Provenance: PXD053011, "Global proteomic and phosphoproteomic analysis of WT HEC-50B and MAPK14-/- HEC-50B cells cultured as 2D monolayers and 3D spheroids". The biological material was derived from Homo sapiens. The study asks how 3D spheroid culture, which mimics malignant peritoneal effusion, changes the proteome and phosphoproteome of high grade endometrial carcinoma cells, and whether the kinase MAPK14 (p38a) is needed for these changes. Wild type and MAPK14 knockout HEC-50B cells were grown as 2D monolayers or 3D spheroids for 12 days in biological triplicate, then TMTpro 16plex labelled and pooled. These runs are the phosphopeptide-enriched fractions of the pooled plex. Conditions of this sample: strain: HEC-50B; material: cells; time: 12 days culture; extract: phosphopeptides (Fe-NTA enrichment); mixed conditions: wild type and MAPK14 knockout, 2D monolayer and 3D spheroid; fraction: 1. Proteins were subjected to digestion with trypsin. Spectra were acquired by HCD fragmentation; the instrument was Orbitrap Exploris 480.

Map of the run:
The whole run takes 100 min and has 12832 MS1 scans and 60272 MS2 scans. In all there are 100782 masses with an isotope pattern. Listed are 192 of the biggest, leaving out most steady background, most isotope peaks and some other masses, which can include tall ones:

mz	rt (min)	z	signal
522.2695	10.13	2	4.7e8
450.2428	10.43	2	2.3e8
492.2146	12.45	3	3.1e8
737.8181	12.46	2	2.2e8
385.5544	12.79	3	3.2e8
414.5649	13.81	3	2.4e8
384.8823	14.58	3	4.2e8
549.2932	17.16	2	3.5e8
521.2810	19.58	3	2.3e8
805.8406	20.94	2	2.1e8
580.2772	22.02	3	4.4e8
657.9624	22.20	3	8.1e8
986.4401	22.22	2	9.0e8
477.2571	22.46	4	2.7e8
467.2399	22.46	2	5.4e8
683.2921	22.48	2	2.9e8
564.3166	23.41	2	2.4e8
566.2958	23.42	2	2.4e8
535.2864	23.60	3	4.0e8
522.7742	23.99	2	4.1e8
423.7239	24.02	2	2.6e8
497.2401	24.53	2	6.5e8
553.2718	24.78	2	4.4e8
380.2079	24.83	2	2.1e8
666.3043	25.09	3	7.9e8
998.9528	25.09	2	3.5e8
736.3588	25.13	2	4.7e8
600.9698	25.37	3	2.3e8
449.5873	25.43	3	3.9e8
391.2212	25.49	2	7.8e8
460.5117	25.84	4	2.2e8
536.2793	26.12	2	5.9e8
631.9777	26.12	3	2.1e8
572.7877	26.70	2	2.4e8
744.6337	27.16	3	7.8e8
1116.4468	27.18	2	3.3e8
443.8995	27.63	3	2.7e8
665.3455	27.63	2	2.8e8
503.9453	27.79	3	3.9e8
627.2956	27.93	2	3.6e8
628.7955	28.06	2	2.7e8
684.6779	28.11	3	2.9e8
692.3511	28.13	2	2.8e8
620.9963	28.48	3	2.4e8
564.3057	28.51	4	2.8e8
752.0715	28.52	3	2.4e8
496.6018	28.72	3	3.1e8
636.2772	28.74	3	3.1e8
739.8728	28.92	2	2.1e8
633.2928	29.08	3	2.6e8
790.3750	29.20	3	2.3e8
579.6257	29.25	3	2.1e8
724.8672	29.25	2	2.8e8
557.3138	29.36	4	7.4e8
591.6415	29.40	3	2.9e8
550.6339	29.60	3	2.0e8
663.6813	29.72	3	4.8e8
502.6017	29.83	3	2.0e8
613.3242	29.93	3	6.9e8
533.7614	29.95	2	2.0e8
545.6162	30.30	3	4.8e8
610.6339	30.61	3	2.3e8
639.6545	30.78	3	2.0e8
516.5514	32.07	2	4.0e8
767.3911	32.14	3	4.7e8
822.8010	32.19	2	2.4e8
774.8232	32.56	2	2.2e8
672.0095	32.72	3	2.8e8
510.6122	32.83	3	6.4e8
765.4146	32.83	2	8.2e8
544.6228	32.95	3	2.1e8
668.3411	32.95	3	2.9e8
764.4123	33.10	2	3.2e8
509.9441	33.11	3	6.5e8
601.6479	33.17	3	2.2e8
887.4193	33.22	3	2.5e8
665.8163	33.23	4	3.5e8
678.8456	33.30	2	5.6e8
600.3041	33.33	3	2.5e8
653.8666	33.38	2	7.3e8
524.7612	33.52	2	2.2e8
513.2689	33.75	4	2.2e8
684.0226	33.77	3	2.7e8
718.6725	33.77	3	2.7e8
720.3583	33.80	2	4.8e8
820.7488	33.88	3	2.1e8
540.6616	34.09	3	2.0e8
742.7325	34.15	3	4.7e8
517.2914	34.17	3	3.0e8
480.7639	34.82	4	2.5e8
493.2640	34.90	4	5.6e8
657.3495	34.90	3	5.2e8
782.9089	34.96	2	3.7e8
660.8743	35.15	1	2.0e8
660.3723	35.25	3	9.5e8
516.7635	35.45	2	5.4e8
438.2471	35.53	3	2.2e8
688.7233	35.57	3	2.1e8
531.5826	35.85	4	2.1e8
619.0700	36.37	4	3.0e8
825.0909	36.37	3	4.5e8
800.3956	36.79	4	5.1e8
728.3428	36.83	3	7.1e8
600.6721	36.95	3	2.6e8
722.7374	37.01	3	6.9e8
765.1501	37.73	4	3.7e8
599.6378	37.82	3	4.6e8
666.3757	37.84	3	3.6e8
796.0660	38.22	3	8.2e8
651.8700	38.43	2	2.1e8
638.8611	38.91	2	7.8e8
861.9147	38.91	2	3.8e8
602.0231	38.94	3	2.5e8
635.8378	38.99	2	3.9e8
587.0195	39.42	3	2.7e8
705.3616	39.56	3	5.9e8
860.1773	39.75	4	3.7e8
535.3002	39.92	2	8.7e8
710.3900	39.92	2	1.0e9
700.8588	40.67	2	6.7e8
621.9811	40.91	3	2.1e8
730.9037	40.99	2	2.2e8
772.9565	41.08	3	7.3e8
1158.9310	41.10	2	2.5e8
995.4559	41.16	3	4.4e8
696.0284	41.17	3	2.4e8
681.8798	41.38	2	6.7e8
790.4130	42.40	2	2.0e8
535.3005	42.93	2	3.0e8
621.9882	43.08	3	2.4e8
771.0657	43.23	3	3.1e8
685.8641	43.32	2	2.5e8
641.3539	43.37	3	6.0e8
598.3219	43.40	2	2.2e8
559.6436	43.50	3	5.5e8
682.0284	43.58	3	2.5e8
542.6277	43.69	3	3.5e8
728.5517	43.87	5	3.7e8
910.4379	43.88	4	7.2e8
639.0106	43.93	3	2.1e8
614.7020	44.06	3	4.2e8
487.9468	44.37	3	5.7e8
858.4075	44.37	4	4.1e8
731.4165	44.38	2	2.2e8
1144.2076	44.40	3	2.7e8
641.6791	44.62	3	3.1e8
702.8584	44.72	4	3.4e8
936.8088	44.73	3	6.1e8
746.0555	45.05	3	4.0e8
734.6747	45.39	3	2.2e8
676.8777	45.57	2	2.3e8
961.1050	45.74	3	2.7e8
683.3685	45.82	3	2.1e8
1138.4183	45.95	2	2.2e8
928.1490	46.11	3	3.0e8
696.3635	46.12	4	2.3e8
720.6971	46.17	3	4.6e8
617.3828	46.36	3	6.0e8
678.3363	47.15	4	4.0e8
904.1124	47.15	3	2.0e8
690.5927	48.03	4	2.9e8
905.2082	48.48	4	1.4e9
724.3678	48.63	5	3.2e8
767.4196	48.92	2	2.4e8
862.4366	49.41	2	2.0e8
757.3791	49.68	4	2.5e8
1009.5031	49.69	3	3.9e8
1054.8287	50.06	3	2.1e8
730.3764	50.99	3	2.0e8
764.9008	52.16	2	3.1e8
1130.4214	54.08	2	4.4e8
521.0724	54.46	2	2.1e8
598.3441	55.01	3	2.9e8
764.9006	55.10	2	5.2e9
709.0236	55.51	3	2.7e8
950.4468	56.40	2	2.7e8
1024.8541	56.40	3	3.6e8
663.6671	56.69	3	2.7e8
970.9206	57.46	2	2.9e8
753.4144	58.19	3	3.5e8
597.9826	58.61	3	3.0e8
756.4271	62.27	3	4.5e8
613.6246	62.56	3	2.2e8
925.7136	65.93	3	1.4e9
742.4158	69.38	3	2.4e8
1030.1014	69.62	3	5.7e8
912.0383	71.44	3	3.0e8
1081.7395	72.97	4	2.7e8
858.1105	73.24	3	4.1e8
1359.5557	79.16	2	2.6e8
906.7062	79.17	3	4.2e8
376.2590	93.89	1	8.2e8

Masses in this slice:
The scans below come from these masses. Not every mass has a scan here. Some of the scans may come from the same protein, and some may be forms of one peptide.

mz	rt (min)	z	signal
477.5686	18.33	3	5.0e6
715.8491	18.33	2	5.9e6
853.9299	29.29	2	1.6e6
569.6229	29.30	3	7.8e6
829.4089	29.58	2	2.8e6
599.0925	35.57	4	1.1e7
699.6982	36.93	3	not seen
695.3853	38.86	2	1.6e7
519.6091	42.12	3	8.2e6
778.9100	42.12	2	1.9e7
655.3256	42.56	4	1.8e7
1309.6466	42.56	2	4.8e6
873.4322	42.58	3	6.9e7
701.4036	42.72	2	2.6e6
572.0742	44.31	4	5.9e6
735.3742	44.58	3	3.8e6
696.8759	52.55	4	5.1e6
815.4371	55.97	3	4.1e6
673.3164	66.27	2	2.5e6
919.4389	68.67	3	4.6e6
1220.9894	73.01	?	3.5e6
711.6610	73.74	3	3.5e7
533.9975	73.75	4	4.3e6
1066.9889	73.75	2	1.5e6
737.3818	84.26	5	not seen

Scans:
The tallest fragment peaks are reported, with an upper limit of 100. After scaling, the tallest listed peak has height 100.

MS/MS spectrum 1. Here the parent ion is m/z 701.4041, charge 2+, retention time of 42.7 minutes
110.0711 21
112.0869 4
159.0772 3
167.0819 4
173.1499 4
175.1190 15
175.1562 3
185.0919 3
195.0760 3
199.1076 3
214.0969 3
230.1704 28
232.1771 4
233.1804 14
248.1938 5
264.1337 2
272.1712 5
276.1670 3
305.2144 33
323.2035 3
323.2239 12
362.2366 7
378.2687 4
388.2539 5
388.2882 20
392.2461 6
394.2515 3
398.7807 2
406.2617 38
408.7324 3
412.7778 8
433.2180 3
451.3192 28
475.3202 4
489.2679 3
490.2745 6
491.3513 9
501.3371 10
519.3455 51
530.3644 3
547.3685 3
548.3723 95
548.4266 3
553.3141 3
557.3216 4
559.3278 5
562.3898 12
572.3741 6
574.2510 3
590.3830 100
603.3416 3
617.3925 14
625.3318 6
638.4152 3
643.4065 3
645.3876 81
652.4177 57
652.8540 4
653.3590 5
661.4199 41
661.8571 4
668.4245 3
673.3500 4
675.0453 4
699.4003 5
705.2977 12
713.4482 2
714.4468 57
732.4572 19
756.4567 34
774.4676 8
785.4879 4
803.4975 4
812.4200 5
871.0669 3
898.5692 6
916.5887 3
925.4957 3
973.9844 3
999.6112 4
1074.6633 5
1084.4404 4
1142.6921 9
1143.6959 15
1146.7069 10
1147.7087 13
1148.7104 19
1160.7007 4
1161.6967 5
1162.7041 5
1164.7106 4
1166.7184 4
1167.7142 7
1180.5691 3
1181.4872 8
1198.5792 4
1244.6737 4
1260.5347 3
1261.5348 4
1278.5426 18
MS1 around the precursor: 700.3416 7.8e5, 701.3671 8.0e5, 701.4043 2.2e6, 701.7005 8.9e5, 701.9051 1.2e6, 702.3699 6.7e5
Assigned peaks: 451.32: y1, 548.37: y2, 812.42: y4, 406.26: b1, 519.35: b2, 590.38: b3, 530.36: y2-H2O, 617.39: y3-H3PO4, 714.45: y4-H3PO4, 785.49: y5-H3PO4, 898.57: y6-H3PO4, 501.34: b2-H2O, 572.37: b3-H2O, 756.46: b5-H3PO4, 378.27: a1, 491.35: a2, 562.39: a3, 652.42: precursor-H3PO4++, 305.21: cleaved tag
Match: [TMTpro]-TLAPS[Phospho]PK[TMTpro]
How sure: firm, 99%
From: Mitotic checkpoint serine/threonine-protein kinase BUB1 (BUB1, O43683)

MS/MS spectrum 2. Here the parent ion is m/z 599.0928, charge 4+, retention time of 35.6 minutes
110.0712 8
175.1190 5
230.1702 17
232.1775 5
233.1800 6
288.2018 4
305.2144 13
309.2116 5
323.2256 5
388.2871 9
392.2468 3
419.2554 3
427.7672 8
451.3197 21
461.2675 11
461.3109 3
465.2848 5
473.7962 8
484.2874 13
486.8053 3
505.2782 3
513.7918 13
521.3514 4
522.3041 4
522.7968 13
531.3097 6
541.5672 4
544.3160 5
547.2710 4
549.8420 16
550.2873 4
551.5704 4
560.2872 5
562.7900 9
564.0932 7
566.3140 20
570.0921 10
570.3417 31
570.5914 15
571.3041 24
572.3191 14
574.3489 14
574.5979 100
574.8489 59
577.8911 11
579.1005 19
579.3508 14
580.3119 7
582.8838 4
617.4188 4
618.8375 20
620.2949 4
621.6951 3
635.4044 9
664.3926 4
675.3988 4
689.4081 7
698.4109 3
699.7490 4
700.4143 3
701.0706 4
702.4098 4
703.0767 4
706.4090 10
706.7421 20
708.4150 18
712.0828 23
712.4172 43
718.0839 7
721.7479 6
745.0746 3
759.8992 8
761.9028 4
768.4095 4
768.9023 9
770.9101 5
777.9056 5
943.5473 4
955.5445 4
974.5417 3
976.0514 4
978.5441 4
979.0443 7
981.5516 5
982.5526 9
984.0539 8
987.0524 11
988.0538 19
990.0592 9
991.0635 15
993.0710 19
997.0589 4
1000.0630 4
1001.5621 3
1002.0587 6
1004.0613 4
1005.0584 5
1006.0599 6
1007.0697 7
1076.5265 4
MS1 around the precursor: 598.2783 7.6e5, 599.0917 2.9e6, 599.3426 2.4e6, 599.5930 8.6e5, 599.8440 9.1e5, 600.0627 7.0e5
Assigned peaks: 451.32: y1, 521.35: y4++, 577.89: y5++, 635.40: y6++, 461.31: b1, 617.42: b2, 309.21: b2++, 620.29: b8++, 712.42: y8-H2O++, 427.77: b5-H3PO4++, 513.79: b7-H3PO4++, 571.30: b8-H3PO4++, 574.60: precursor-H3PO4++++, 305.21: cleaved tag, 574.85: precursor-H3PO4++++ isotope
Match: [TMTpro]-RRPAS[Phospho]GDDLSAK[TMTpro]K[TMTpro]
How sure: firm, 99%
From: DCN1-like protein 4 (DCUN1D4, Q92564)

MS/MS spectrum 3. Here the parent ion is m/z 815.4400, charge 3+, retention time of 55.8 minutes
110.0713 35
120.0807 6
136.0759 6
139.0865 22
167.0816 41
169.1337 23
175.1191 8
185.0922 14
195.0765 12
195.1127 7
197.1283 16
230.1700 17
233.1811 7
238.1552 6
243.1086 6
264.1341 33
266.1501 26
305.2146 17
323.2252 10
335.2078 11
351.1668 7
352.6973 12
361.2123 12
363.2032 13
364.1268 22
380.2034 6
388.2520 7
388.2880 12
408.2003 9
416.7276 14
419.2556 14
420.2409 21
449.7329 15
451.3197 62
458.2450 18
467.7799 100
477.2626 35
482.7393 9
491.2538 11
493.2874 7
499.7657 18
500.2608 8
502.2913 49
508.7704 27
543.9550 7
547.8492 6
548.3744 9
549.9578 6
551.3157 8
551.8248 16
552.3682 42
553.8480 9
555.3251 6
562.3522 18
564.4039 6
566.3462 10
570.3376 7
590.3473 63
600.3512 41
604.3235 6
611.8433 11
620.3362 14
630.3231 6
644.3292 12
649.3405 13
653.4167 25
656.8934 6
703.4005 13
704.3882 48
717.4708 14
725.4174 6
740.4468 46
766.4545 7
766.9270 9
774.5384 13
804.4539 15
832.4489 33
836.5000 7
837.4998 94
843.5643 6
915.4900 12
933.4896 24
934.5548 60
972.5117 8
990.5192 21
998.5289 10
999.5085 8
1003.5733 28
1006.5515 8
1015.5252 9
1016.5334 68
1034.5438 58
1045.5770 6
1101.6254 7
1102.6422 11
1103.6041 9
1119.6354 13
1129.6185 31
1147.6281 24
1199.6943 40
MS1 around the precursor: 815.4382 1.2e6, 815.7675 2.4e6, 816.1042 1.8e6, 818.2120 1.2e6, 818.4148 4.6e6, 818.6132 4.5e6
Assigned peaks: 451.32: y1, 552.37: y2, 653.42: y3, 740.45: y4, 837.50: y5, 419.26: y5++, 934.55: y6, 467.78: y6++, 649.34: y9++, 420.24: b1, 477.26: b2, 590.35: b3, 704.39: b4, 832.45: b5, 933.49: b6, 1034.54: b7, 1147.63: b8, 1003.57: y7-H3PO4, 502.29: y7-H3PO4++, 1102.64: y8-H3PO4, 551.82: y8-H3PO4++, 1199.69: y9-H3PO4, 600.35: y9-H3PO4++, 656.89: y10-H3PO4++, 915.49: b6-H2O, 1016.53: b7-H2O, 1129.62: b8-H2O, 562.35: a3, 804.45: a5, 1006.55: a7, 1119.64: a8, 167.08: int. PS-H2O, 169.13: int. PV-CO, 185.09: int. PS, 195.11: int. PP, 197.13: int. PV, 243.11: int. NQ, 364.13: int. PVS[Phospho], 305.21: cleaved tag
Match: [TMTpro]-DGLNQTTIPVS[Phospho]PPSTTK[TMTpro]
How sure: firm, 99%
From: La-related protein 4 (LARP4, Q71RC2)

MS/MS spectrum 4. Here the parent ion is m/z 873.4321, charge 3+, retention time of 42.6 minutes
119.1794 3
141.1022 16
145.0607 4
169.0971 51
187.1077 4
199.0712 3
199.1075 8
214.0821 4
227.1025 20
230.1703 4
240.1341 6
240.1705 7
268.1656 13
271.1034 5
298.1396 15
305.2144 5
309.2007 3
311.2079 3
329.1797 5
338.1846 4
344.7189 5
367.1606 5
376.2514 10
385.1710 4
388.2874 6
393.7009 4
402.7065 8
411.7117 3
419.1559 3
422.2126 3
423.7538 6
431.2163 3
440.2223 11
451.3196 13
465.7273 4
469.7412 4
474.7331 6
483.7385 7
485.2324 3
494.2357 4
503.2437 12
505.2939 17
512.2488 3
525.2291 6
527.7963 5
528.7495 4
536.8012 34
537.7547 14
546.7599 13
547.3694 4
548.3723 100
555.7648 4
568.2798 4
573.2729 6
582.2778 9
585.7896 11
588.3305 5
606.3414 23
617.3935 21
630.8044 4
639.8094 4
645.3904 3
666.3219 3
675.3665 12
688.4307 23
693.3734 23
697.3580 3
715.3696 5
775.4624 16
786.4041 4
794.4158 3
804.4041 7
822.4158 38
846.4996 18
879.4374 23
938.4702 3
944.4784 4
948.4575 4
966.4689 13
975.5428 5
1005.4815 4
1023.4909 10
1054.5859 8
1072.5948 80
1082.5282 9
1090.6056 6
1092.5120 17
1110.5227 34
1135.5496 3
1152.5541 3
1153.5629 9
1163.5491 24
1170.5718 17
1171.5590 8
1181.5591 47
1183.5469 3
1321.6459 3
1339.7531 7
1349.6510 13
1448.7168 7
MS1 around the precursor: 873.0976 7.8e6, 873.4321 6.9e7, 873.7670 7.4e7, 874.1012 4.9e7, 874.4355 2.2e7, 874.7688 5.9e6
Assigned peaks: 451.32: y1, 548.37: y2, 715.37: y3, 786.40: y4, 944.48: y6, 1170.57: y8, 585.79: y8++, 376.25: b1, 505.29: b2, 606.34: b3, 693.37: b4, 822.42: b5, 879.44: b6, 966.47: b7, 1023.49: b8, 1110.52: b9, 1181.56: b10, 1349.65: b12, 1448.72: b13, 617.39: y3-H3PO4, 697.36: y3-H2O, 309.20: y3-H3PO4++, 688.43: y4-H3PO4, 344.72: y4-H3PO4++, 775.46: y5-H3PO4, 846.50: y6-H3PO4, 423.75: y6-H3PO4++, 975.54: y7-H3PO4, 528.75: y7-NH3++, 1072.59: y8-H3PO4, 1152.55: y8-H2O, 536.80: y8-H3PO4++, 1339.75: y11-H3PO4, 588.33: b3-H2O, 675.37: b4-H2O, 804.40: b5-H2O, 948.46: b7-H2O, 1005.48: b8-H2O, 1092.51: b9-H2O, 1163.55: b10-H2O, 794.42: a5, 938.47: a7, 1082.53: a9, 1153.56: a10, 1321.65: a12, 141.10: int. AP-CO, 145.06: int. GS, 169.10: int. AP, 199.11: int. PE-CO, 227.10: int. PE, 240.13: int. APA, 268.17: int. PAV, 298.14: int. PEA, 385.17: int. PEAS, 305.21: cleaved tag
Match: [TMTpro]-AETSEGSGSAPAVPEASAS[Phospho]PK[TMTpro]
How sure: firm, 99%
From: Methyl-CpG-binding protein 2 (MECP2, P51608)

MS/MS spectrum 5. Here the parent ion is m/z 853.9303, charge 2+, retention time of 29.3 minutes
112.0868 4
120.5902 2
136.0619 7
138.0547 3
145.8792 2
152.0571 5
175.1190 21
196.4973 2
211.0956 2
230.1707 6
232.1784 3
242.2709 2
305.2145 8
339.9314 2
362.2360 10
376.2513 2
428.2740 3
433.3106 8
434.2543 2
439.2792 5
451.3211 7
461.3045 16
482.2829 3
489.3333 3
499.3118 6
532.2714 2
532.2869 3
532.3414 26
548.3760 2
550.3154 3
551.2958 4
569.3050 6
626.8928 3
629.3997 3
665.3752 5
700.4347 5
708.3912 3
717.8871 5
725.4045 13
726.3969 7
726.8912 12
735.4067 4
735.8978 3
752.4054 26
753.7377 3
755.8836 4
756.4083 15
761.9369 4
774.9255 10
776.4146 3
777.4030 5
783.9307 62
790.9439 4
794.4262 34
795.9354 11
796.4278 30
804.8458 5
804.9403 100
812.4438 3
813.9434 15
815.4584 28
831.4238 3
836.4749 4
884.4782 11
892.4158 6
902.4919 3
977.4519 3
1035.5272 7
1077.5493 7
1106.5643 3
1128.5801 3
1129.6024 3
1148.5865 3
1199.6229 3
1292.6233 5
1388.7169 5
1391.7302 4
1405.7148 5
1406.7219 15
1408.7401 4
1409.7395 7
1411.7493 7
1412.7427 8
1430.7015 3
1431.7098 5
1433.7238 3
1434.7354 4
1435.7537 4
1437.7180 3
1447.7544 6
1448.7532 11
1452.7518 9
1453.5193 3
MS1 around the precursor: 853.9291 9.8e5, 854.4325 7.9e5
Assigned peaks: 175.12: y1, 428.27: y3, 499.31: y4, 725.40: y6, 362.24: b1, 461.30: b2, 532.34: b3, 629.40: b4, 700.43: b5, 815.46: b6, 482.28: y4-NH3, 794.43: y7-H3PO4, 1077.55: y10-H3PO4, 1148.59: y11-H3PO4, 884.48: b7-H3PO4, 717.89: b12-H3PO4++, 433.31: a2, 804.94: precursor-H3PO4++, 551.30: int. PEAPR, 112.09: immonium R-NH3, 305.21: cleaved tag
Match: [TMTpro]-GVAPADS[Phospho]PEAPRR
How sure: firm, 99%
From: Ankyrin repeat and IBR domain-containing protein 1 (ANKIB1, Q9P2G1)

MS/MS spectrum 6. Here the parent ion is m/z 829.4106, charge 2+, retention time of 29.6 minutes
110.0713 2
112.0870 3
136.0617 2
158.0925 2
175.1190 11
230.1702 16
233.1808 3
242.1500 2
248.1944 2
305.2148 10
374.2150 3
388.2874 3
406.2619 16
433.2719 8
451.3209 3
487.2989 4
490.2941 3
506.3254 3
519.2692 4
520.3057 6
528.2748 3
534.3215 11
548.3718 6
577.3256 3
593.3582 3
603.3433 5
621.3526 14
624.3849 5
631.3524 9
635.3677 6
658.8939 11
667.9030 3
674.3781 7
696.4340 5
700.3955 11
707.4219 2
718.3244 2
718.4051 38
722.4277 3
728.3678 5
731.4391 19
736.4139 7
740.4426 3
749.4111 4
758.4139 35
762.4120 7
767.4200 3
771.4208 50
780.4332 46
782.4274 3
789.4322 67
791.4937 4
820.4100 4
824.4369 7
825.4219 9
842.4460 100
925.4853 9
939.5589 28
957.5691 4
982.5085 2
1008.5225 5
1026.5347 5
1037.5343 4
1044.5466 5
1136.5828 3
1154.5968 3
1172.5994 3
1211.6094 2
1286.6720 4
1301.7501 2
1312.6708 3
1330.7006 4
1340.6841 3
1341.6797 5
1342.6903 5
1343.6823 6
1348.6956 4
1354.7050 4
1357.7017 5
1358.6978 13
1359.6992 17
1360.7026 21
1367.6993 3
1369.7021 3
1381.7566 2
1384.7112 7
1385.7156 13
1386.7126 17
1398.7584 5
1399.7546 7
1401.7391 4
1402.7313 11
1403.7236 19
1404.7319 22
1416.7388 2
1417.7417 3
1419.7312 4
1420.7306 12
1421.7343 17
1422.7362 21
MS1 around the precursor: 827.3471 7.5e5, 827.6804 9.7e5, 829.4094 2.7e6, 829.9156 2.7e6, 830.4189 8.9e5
Assigned peaks: 175.12: y1, 374.22: y3, 487.30: y4, 631.35: y6, 842.45: y8, 406.26: b1, 534.32: b2, 635.37: b3, 158.09: y1-NH3, 728.37: y7-NH3, 824.44: y8-H2O, 825.42: y8-NH3, 925.49: y9-H3PO4, 1026.53: y10-H3PO4, 1154.60: y11-H3PO4, 718.41: b4-H3PO4, 506.33: a2, 780.43: precursor-H3PO4++, 820.41: precursor-H2O++, 112.09: immonium R-NH3, 305.21: cleaved tag
Match: [TMTpro]-TQTT[Phospho]PNGSLQAR
How sure: good, 90%
From: Rho GTPase-activating protein 24 (ARHGAP24, Q8N264)

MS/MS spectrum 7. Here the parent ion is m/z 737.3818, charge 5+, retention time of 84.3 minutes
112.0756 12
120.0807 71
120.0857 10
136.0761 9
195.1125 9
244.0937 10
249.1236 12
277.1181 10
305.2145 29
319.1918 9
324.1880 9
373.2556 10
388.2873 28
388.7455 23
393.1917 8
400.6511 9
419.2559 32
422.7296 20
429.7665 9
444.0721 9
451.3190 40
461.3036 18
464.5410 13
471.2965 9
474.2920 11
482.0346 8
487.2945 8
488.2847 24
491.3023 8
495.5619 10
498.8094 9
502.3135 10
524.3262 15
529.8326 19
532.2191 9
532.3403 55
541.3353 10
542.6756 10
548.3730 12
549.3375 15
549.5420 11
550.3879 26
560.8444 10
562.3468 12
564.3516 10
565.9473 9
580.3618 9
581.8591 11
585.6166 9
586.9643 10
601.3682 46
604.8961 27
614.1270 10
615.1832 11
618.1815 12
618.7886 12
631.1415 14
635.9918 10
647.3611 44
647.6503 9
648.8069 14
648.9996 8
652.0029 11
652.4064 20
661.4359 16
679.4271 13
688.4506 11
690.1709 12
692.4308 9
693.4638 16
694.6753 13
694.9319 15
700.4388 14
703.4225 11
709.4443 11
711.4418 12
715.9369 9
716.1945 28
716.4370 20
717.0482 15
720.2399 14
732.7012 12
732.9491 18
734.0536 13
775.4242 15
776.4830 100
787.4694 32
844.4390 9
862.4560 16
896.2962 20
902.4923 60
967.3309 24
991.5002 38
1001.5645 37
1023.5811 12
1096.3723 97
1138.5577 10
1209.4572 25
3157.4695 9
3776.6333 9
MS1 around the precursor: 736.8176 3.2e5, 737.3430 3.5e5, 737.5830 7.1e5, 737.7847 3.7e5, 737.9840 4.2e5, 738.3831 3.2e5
Assigned peaks: 451.32: y1, 550.39: y2, 679.43: y3, 776.48: y4, 388.75: y4++, 604.90: y5++, 661.44: y6++, 419.26: b1, 532.34: b2, 647.36: b3, 775.42: b4, 862.46: b5, 991.50: b6, 1138.56: b7, 844.44: b5-H2O, 693.46: int. FLK[TMTpro], 120.08: immonium F, 305.21: cleaved tag
Match: [TMTpro]-NIDQSEFEGFSFVNS[Phospho]EFLK[TMTpro]PEVK[TMTpro]
How sure: tentative, 50%
Other candidates: [TMTpro]-NIDQSEFEGFS[Phospho]FVNSEFLK[TMTpro]PEVK[TMTpro] (tentative, 45%)
Too few site-determining ions to place the modification firmly.
From: Isoform Beta-II of Protein kinase C beta type (PRKCB, P05771-2)

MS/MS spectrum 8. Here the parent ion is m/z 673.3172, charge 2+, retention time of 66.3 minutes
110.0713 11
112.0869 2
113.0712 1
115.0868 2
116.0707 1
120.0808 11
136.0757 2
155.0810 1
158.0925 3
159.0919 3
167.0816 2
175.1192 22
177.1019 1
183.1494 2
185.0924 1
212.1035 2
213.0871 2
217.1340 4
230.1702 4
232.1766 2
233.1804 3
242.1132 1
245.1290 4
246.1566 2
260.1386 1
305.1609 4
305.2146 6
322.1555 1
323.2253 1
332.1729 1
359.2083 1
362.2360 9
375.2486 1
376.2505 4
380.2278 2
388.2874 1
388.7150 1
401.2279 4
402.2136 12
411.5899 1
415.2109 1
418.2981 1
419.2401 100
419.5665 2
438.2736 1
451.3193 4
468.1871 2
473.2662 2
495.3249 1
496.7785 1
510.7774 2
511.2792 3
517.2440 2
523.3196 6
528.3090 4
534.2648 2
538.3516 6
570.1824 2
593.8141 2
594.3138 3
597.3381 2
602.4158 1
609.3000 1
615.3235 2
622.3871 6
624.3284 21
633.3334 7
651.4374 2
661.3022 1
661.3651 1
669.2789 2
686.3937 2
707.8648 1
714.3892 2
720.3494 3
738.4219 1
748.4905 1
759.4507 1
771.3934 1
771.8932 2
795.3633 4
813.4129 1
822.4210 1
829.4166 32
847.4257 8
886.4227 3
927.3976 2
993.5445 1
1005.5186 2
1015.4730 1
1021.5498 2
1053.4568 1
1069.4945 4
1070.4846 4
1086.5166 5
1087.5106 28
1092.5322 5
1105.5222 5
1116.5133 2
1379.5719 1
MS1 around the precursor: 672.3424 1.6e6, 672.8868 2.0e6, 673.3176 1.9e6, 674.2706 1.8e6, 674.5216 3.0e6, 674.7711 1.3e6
Assigned peaks: 175.12: y1, 419.24: y3, 534.26: y4, 720.35: y5, 362.24: b1, 927.40: b5, 158.09: y1-NH3, 305.16: y2-NH3, 401.23: y3-H2O, 402.21: y3-NH3, 517.24: y4-NH3, 886.42: y7-H3PO4, 528.31: b3-H3PO4, 714.39: b4-H3PO4, 829.42: b5-H3PO4, 624.33: precursor-H3PO4++, 185.09: int. DP-CO, 213.09: int. DP, 217.13: int. PF-CO, 245.13: int. PF, 112.09: immonium R-NH3, 120.08: immonium F, 159.09: immonium W, 305.21: cleaved tag
Match: [TMTpro]-GPS[Phospho]WDPFR
How sure: firm, 99%
From: Heat shock protein beta-1 (HSPB1, P04792)

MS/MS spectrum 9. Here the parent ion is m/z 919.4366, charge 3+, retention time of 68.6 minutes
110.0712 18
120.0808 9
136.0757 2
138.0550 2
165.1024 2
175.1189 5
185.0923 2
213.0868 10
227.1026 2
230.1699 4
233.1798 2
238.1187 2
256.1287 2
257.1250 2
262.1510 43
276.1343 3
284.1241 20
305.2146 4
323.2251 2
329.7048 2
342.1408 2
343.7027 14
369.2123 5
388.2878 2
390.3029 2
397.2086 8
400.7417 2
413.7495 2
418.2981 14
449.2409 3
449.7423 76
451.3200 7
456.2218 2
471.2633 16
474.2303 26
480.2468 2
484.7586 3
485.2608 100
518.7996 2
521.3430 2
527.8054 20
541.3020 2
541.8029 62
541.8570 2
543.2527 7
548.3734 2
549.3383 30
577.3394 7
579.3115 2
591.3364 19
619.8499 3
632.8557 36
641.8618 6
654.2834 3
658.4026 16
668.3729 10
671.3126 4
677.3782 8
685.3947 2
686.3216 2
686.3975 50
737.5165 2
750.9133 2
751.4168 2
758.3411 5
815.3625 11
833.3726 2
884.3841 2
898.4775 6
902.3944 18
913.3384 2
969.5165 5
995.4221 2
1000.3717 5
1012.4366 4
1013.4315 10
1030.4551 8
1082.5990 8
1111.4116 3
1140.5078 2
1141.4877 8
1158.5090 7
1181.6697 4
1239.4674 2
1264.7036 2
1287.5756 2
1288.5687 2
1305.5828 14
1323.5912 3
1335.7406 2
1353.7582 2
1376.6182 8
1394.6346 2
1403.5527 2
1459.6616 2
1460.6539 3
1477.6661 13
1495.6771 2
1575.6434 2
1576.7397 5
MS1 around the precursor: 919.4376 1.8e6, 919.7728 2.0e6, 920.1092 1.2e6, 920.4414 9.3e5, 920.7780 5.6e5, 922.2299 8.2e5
Assigned peaks: nothing assigned
Match: unknown

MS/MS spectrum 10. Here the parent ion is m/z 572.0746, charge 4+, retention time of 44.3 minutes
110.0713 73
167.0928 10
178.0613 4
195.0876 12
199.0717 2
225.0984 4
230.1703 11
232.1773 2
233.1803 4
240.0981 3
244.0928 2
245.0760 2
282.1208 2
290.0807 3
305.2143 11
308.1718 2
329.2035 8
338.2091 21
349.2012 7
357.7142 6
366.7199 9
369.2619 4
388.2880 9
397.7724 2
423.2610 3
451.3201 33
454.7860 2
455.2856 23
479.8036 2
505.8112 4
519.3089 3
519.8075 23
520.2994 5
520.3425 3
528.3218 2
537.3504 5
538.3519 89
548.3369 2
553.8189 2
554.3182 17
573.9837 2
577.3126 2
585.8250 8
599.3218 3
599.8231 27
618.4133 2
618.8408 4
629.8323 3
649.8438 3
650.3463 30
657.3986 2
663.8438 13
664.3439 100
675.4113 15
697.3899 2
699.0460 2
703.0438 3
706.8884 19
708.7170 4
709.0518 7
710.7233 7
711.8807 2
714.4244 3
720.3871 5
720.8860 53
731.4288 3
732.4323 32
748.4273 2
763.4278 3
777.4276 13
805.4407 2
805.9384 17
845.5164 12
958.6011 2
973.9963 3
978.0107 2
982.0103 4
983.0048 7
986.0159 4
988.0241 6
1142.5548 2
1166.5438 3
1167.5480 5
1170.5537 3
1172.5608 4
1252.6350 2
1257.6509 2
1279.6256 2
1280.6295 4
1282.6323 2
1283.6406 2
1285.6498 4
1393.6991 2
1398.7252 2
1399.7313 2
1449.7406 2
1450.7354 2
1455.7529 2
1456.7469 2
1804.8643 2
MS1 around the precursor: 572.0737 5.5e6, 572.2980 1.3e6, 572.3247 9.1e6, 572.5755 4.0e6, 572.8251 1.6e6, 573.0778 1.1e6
Assigned peaks: 451.32: y1, 538.35: y2, 675.41: y3, 338.21: y3++, 732.43: y4, 366.72: y4++, 845.52: y5, 423.26: y5++, 958.60: y6, 479.80: y6++, 369.26: b1++, 397.77: b2++, 455.29: b3++, 519.81: b4++, 599.82: b5++, 664.34: b6++, 720.89: b7++, 777.43: b8++, 805.94: b9++, 520.34: y2-H2O, 657.40: y3-H2O, 329.20: y3-H2O++, 714.42: y4-H2O, 357.71: y4-H2O++, 711.88: b7-H2O++, 167.09: int. GH-CO, 195.09: int. GH, 225.10: int. HS, 245.08: int. DE, 282.12: int. GHS, 290.08: int. EC[Carbamidomethyl], 308.17: int. LGH, 110.07: immonium H, 305.21: cleaved tag
Match: [TMTpro]-K[TMTpro]GDEC[Carbamidomethyl]ELLGHSK[TMTpro]
How sure: firm, 99%
From: Elongation factor Tu, mitochondrial (TUFM, P49411)

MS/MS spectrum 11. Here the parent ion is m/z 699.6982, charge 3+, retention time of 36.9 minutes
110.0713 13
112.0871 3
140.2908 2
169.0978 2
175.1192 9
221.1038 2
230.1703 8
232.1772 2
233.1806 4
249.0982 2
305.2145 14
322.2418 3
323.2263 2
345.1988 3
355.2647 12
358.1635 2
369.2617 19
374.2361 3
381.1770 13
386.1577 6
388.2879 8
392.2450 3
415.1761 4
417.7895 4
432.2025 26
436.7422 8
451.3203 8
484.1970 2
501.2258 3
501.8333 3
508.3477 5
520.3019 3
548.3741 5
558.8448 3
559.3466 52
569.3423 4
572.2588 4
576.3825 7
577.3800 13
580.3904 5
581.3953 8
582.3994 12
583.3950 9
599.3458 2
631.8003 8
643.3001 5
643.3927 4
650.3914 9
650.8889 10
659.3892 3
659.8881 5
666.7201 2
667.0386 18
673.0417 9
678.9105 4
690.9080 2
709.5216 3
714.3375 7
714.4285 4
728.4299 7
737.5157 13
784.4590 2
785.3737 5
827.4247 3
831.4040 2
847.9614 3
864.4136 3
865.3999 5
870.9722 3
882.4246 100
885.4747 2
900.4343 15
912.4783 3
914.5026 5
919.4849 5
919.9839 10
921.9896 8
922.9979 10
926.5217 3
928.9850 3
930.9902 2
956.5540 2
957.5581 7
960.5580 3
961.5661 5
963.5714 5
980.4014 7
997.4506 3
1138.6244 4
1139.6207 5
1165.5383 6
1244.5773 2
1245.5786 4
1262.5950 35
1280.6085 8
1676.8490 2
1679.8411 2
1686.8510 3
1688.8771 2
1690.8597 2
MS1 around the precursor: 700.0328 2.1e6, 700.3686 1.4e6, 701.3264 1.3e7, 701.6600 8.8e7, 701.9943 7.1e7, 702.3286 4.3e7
Assigned peaks: 175.12: y1, 432.20: y3, 980.40: y9, 737.52: b1, 369.26: b1++, 417.79: b2++, 501.83: b4++, 559.35: b5++, 643.39: b7++, 678.91: b8++, 714.43: b9++, 415.18: y3-NH3, 501.23: y4-H3PO4, 572.26: y5-H3PO4, 643.30: y6-H3PO4, 714.34: y7-H3PO4, 785.37: y8-H3PO4, 882.42: y9-H3PO4, 997.45: y10-H3PO4, 1165.54: y12-H3PO4, 1262.60: y13-H3PO4, 631.80: y13-H3PO4++, 784.46: b11-H3PO4++, 709.52: a1, 667.04: precursor-H3PO4+++, 169.10: int. PA, 381.18: int. PPAD, 112.09: immonium R-NH3, 305.21: cleaved tag
Match: [TMTpro]-K[TMTpro]PPADPAAAAS[Phospho]PC[Carbamidomethyl]R
How sure: firm, 99%
From: Egl nine homolog 1 (EGLN1, Q9GZT9)

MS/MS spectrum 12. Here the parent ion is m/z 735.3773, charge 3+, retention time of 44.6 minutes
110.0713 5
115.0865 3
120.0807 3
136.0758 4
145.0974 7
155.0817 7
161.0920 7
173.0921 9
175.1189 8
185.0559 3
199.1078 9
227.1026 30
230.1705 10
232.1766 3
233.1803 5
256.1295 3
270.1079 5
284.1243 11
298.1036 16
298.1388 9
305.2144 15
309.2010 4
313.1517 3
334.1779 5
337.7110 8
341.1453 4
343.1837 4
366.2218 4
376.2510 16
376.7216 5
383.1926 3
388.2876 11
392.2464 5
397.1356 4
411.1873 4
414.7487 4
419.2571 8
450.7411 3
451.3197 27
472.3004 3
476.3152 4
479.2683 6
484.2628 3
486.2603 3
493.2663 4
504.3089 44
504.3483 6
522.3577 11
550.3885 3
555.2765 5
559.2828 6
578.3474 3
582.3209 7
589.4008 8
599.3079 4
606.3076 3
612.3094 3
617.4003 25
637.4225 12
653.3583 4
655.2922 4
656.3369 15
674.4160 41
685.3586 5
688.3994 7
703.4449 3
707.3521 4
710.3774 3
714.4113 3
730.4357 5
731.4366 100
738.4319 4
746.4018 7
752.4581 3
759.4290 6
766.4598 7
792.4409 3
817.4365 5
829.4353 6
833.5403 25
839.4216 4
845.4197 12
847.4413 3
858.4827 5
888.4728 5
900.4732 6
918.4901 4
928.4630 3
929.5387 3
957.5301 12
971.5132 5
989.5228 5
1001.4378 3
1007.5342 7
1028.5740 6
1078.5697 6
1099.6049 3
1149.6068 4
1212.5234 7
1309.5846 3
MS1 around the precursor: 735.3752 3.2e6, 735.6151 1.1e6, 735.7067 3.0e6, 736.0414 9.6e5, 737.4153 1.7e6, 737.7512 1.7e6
Assigned peaks: 161.09: y2, 376.25: b1, 504.31: b2, 617.40: b3, 674.42: b4, 731.44: b5, 957.53: b7, 1028.57: b8, 1099.60: b9, 766.46: b10++, 1007.53: y7-H3PO4, 1078.57: y8-H3PO4, 1149.61: y9-H3PO4, 714.41: b5-NH3, 858.48: b12-H3PO4++, 476.32: a2, 589.40: a3, 703.44: a5, 929.54: a7, 284.12: int. GPE, 298.14: int. PEA, 341.15: int. GGPE, 305.21: cleaved tag
Match: [TMTpro]-AQLGGPEAAK[TMTpro]S[Phospho]DETAA
How sure: good, 90%
Other candidates: [TMTpro]-AQLGGPEAAK[TMTpro]SDET[Phospho]AA (speculative, 5%)
Too few site-determining ions to place the modification firmly.
From: Heat shock protein beta-1 (HSPB1, P04792)

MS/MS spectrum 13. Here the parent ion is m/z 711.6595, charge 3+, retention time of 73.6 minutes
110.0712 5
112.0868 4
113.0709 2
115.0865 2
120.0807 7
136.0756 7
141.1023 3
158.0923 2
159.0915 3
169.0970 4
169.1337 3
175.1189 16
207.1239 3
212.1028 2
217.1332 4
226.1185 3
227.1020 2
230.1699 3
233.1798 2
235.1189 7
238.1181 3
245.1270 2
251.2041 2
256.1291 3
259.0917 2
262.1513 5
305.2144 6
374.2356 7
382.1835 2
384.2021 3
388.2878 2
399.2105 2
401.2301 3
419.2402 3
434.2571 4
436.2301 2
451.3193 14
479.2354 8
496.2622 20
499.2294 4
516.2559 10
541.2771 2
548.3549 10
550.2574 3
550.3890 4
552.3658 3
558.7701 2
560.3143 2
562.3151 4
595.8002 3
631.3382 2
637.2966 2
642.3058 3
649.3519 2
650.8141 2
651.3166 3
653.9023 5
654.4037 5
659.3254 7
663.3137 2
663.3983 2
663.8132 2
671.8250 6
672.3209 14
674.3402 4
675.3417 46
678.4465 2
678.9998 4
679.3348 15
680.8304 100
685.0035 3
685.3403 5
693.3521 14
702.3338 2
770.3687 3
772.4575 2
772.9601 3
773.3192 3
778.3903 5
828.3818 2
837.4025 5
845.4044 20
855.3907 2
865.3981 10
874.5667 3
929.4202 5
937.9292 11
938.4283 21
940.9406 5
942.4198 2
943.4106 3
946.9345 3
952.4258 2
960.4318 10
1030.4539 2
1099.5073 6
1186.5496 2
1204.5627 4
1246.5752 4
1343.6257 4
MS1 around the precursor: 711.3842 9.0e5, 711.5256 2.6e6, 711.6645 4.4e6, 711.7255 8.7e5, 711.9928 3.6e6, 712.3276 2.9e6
Assigned peaks: 175.12: y1, 262.15: y2, 399.21: y3, 496.26: y4, 659.33: y5, 845.40: y6, 960.43: y7, 558.77: y8++, 680.83: y10++, 773.32: b3, 158.09: y1-NH3, 245.13: y2-NH3, 382.18: y3-NH3, 479.24: y4-NH3, 828.38: y6-NH3, 942.42: y7-H2O, 943.41: y7-NH3, 1099.51: y8-NH3, 550.26: y8-NH3++, 1246.58: y9-NH3, 1343.63: y10-NH3, 671.83: y10-H2O++, 672.32: y10-NH3++, 560.31: b2-H3PO4, 675.34: b3-H3PO4, 595.80: b7-H3PO4++, 770.37: b9-H3PO4++, 679.00: precursor-H3PO4+++, 207.12: int. PH-CO, 235.12: int. PH, 401.23: int. PFR, 516.26: int. DPFR, 702.33: int. PFRDW, 865.40: int. PFRDWY, 110.07: immonium H, 112.09: immonium R-NH3, 120.08: immonium F, 136.08: immonium Y, 159.09: immonium W, 305.21: cleaved tag
Match: [TMTpro]-S[Phospho]WDPFRDWYPHSR
How sure: firm, 99%
From: Heat shock protein beta-1 (HSPB1, P04792)

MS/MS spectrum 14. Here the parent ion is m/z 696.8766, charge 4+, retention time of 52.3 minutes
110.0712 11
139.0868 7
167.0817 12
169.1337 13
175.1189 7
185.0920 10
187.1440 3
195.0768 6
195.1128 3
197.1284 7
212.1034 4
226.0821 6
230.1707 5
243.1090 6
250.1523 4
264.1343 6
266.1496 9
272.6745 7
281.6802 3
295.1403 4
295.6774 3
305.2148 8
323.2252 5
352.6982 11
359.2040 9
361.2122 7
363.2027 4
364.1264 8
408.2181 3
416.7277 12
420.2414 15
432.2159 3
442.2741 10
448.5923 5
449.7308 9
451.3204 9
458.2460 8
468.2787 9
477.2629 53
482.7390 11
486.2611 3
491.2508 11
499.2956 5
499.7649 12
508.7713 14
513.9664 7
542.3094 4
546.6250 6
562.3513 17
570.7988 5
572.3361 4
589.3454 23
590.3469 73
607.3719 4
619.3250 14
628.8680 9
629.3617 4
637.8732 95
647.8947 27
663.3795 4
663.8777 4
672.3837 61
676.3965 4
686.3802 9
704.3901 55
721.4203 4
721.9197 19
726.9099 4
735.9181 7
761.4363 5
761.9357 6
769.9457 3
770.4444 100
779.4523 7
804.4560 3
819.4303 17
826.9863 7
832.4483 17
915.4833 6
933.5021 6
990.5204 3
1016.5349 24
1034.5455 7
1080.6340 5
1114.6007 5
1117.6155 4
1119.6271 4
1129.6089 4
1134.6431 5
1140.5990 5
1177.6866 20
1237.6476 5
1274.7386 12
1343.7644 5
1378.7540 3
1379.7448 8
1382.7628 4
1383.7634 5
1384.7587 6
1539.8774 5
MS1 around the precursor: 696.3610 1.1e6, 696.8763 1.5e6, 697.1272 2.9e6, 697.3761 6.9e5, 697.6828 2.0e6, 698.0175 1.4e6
Relative to scan 3, the neutral mass is about 340.18 Da heavier. Shared peaks include that scan's b1, b2, b3, b4, b5, b6 and b7. Shifted by that mass, divided by the ion's charge: that scan's y4 to 1080.63 (y7 here), y5 to 1177.69 (y8 here), y5++ to 589.35 (y8++ here), y6 to 1274.74 (y9 here), y6++ to 637.87 (y9++ here).
Assigned peaks: 175.12: y1, 359.20: y3, 1080.63: y7, 1177.69: y8, 589.35: y8++, 1274.74: y9, 637.87: y9++, 819.43: y12++, 546.63: y12+++, 420.24: b1, 477.26: b2, 590.35: b3, 704.39: b4, 832.45: b5, 933.50: b6, 1034.55: b7, 628.87: y9-H2O++, 629.36: y9-NH3++, 721.92: y11-H3PO4++, 1539.88: y12-H3PO4, 770.44: y12-H3PO4++, 826.99: y13-H3PO4++, 572.34: b3-H2O, 686.38: b4-H2O, 915.48: b6-H2O, 1016.53: b7-H2O, 1129.61: b8-H2O, 562.35: a3, 676.40: a4, 804.46: a5, 672.38: precursor-H3PO4++++, 167.08: int. PS-H2O, 169.13: int. PV-CO, 185.09: int. PS, 195.11: int. PP, 197.13: int. PV, 243.11: int. NQ, 364.13: int. PVS[Phospho], 305.21: cleaved tag
Match: [TMTpro]-DGLNQTTIPVS[Phospho]PPSTTK[TMTpro]PSR
How sure: firm, 99%
From: La-related protein 4 (LARP4, Q71RC2)

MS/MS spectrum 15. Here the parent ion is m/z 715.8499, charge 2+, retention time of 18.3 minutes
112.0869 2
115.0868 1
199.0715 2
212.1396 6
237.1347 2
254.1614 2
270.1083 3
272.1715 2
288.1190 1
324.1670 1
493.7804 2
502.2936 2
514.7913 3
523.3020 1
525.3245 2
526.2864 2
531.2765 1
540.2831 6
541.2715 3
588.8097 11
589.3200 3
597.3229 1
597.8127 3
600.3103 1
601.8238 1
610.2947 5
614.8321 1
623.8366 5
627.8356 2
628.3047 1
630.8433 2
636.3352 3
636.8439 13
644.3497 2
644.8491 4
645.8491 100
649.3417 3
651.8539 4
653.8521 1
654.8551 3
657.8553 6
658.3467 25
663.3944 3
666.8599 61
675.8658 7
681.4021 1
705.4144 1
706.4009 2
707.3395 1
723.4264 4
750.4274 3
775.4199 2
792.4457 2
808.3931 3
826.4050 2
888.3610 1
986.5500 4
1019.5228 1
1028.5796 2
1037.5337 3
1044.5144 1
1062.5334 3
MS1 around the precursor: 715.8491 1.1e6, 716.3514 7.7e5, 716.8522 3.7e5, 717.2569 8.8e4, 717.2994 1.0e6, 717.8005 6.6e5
Assigned peaks: 272.17: y2, 525.32: y4, 723.43: y6, 288.12: b3, 541.27: b5, 254.16: y2-H2O, 705.41: y6-H2O, 706.40: y6-NH3, 792.45: y7-H3PO4, 523.30: y9-H3PO4++, 199.07: b2-H2O, 270.11: b3-H2O, 610.29: b6-H3PO4, 808.39: b8-H3PO4, 888.36: b8-H2O, 531.28: b10-H3PO4++, 666.86: precursor-H3PO4++, 707.34: precursor-NH3++, 112.09: immonium R-NH3
Match: [Acetyl]-SSAPRS[Phospho]PTPRPR
How sure: good, 90%
From: Beta-parvin (PARVB, Q9HBI1)

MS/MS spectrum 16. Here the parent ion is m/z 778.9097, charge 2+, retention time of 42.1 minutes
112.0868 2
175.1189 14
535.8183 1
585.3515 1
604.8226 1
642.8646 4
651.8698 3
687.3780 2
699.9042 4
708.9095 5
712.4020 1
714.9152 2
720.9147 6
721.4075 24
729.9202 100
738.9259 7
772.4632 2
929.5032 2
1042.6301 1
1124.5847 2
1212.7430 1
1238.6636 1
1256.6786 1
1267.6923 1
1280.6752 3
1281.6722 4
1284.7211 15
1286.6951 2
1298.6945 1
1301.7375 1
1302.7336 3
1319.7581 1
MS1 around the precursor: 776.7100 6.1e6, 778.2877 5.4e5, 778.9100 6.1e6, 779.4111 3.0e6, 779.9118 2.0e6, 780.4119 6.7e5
Assigned peaks: 175.12: y1, 687.38: y6, 929.50: y8, 1267.69: b8, 772.46: b4-H3PO4, 535.82: b7-H3PO4++, 585.35: b8-H3PO4++, 1284.72: b9-H3PO4, 642.86: b9-H3PO4++, 729.92: precursor-H3PO4++, 112.09: immonium R-NH3
Match: [TMTpro]-S[Phospho]RIEQGIVDR
How sure: firm, 99%
From: Volume-regulated anion channel subunit LRRC8A (LRRC8A, Q8IWT6)

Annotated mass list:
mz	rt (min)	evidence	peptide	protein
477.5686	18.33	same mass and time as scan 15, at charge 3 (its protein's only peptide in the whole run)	[Acetyl]-SSAPRS[Phospho]PTPRPR	PARVB (rests on one peptide)
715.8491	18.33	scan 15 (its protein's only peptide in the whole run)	[Acetyl]-SSAPRS[Phospho]PTPRPR	PARVB (rests on one peptide)
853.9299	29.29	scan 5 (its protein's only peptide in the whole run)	[TMTpro]-GVAPADS[Phospho]PEAPRR	ANKIB1 (rests on one peptide)
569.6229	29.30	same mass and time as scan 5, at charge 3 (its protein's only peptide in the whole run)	[TMTpro]-GVAPADS[Phospho]PEAPRR	ANKIB1 (rests on one peptide)
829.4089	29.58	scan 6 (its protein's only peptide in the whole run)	[TMTpro]-TQTT[Phospho]PNGSLQAR	ARHGAP24 (rests on one peptide)
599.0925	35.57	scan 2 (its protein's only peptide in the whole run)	[TMTpro]-RRPAS[Phospho]GDDLSAK[TMTpro]K[TMTpro]	DCUN1D4 (rests on one peptide)
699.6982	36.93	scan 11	[TMTpro]-K[TMTpro]PPADPAAAAS[Phospho]PC[Carbamidomethyl]R	EGLN1
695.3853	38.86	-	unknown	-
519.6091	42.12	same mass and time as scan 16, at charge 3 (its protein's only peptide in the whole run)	[TMTpro]-S[Phospho]RIEQGIVDR	LRRC8A (rests on one peptide)
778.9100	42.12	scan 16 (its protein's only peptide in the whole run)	[TMTpro]-S[Phospho]RIEQGIVDR	LRRC8A (rests on one peptide)
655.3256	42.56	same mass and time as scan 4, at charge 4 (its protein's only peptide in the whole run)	[TMTpro]-AETSEGSGSAPAVPEASAS[Phospho]PK[TMTpro]	MECP2 (rests on one peptide)
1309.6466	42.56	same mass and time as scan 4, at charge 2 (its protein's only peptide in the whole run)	[TMTpro]-AETSEGSGSAPAVPEASAS[Phospho]PK[TMTpro]	MECP2 (rests on one peptide)
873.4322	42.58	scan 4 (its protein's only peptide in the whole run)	[TMTpro]-AETSEGSGSAPAVPEASAS[Phospho]PK[TMTpro]	MECP2 (rests on one peptide)
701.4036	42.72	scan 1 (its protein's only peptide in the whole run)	[TMTpro]-TLAPS[Phospho]PK[TMTpro]	BUB1 (rests on one peptide)
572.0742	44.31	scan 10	[TMTpro]-K[TMTpro]GDEC[Carbamidomethyl]ELLGHSK[TMTpro]	TUFM
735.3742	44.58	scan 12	[TMTpro]-AQLGGPEAAK[TMTpro]S[Phospho]DETAA (site uncertain)	HSPB1
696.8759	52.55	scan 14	[TMTpro]-DGLNQTTIPVS[Phospho]PPSTTK[TMTpro]PSR	LARP4
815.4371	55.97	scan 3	[TMTpro]-DGLNQTTIPVS[Phospho]PPSTTK[TMTpro]	LARP4
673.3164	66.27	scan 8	[TMTpro]-GPS[Phospho]WDPFR	HSPB1
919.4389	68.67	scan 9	unknown	-
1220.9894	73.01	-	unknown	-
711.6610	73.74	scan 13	[TMTpro]-S[Phospho]WDPFRDWYPHSR	HSPB1
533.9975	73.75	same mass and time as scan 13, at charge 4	[TMTpro]-S[Phospho]WDPFRDWYPHSR	HSPB1
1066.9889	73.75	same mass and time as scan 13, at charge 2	[TMTpro]-S[Phospho]WDPFRDWYPHSR	HSPB1
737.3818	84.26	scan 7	[TMTpro]-NIDQSEFEGFSFVNS[Phospho]EFLK[TMTpro]PEVK[TMTpro] (site uncertain)	PRKCB

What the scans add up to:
- Scans 3 and 14: 2 peptides of La-related protein 4 (LARP4, Q71RC2). These scans cover residues 573-592 of its 724 residues.
- Scans 8, 12 and 13: 3 peptides of Heat shock protein beta-1 (HSPB1, P04792). These scans cover residues 13-27 and 189-204 of its 205 residues.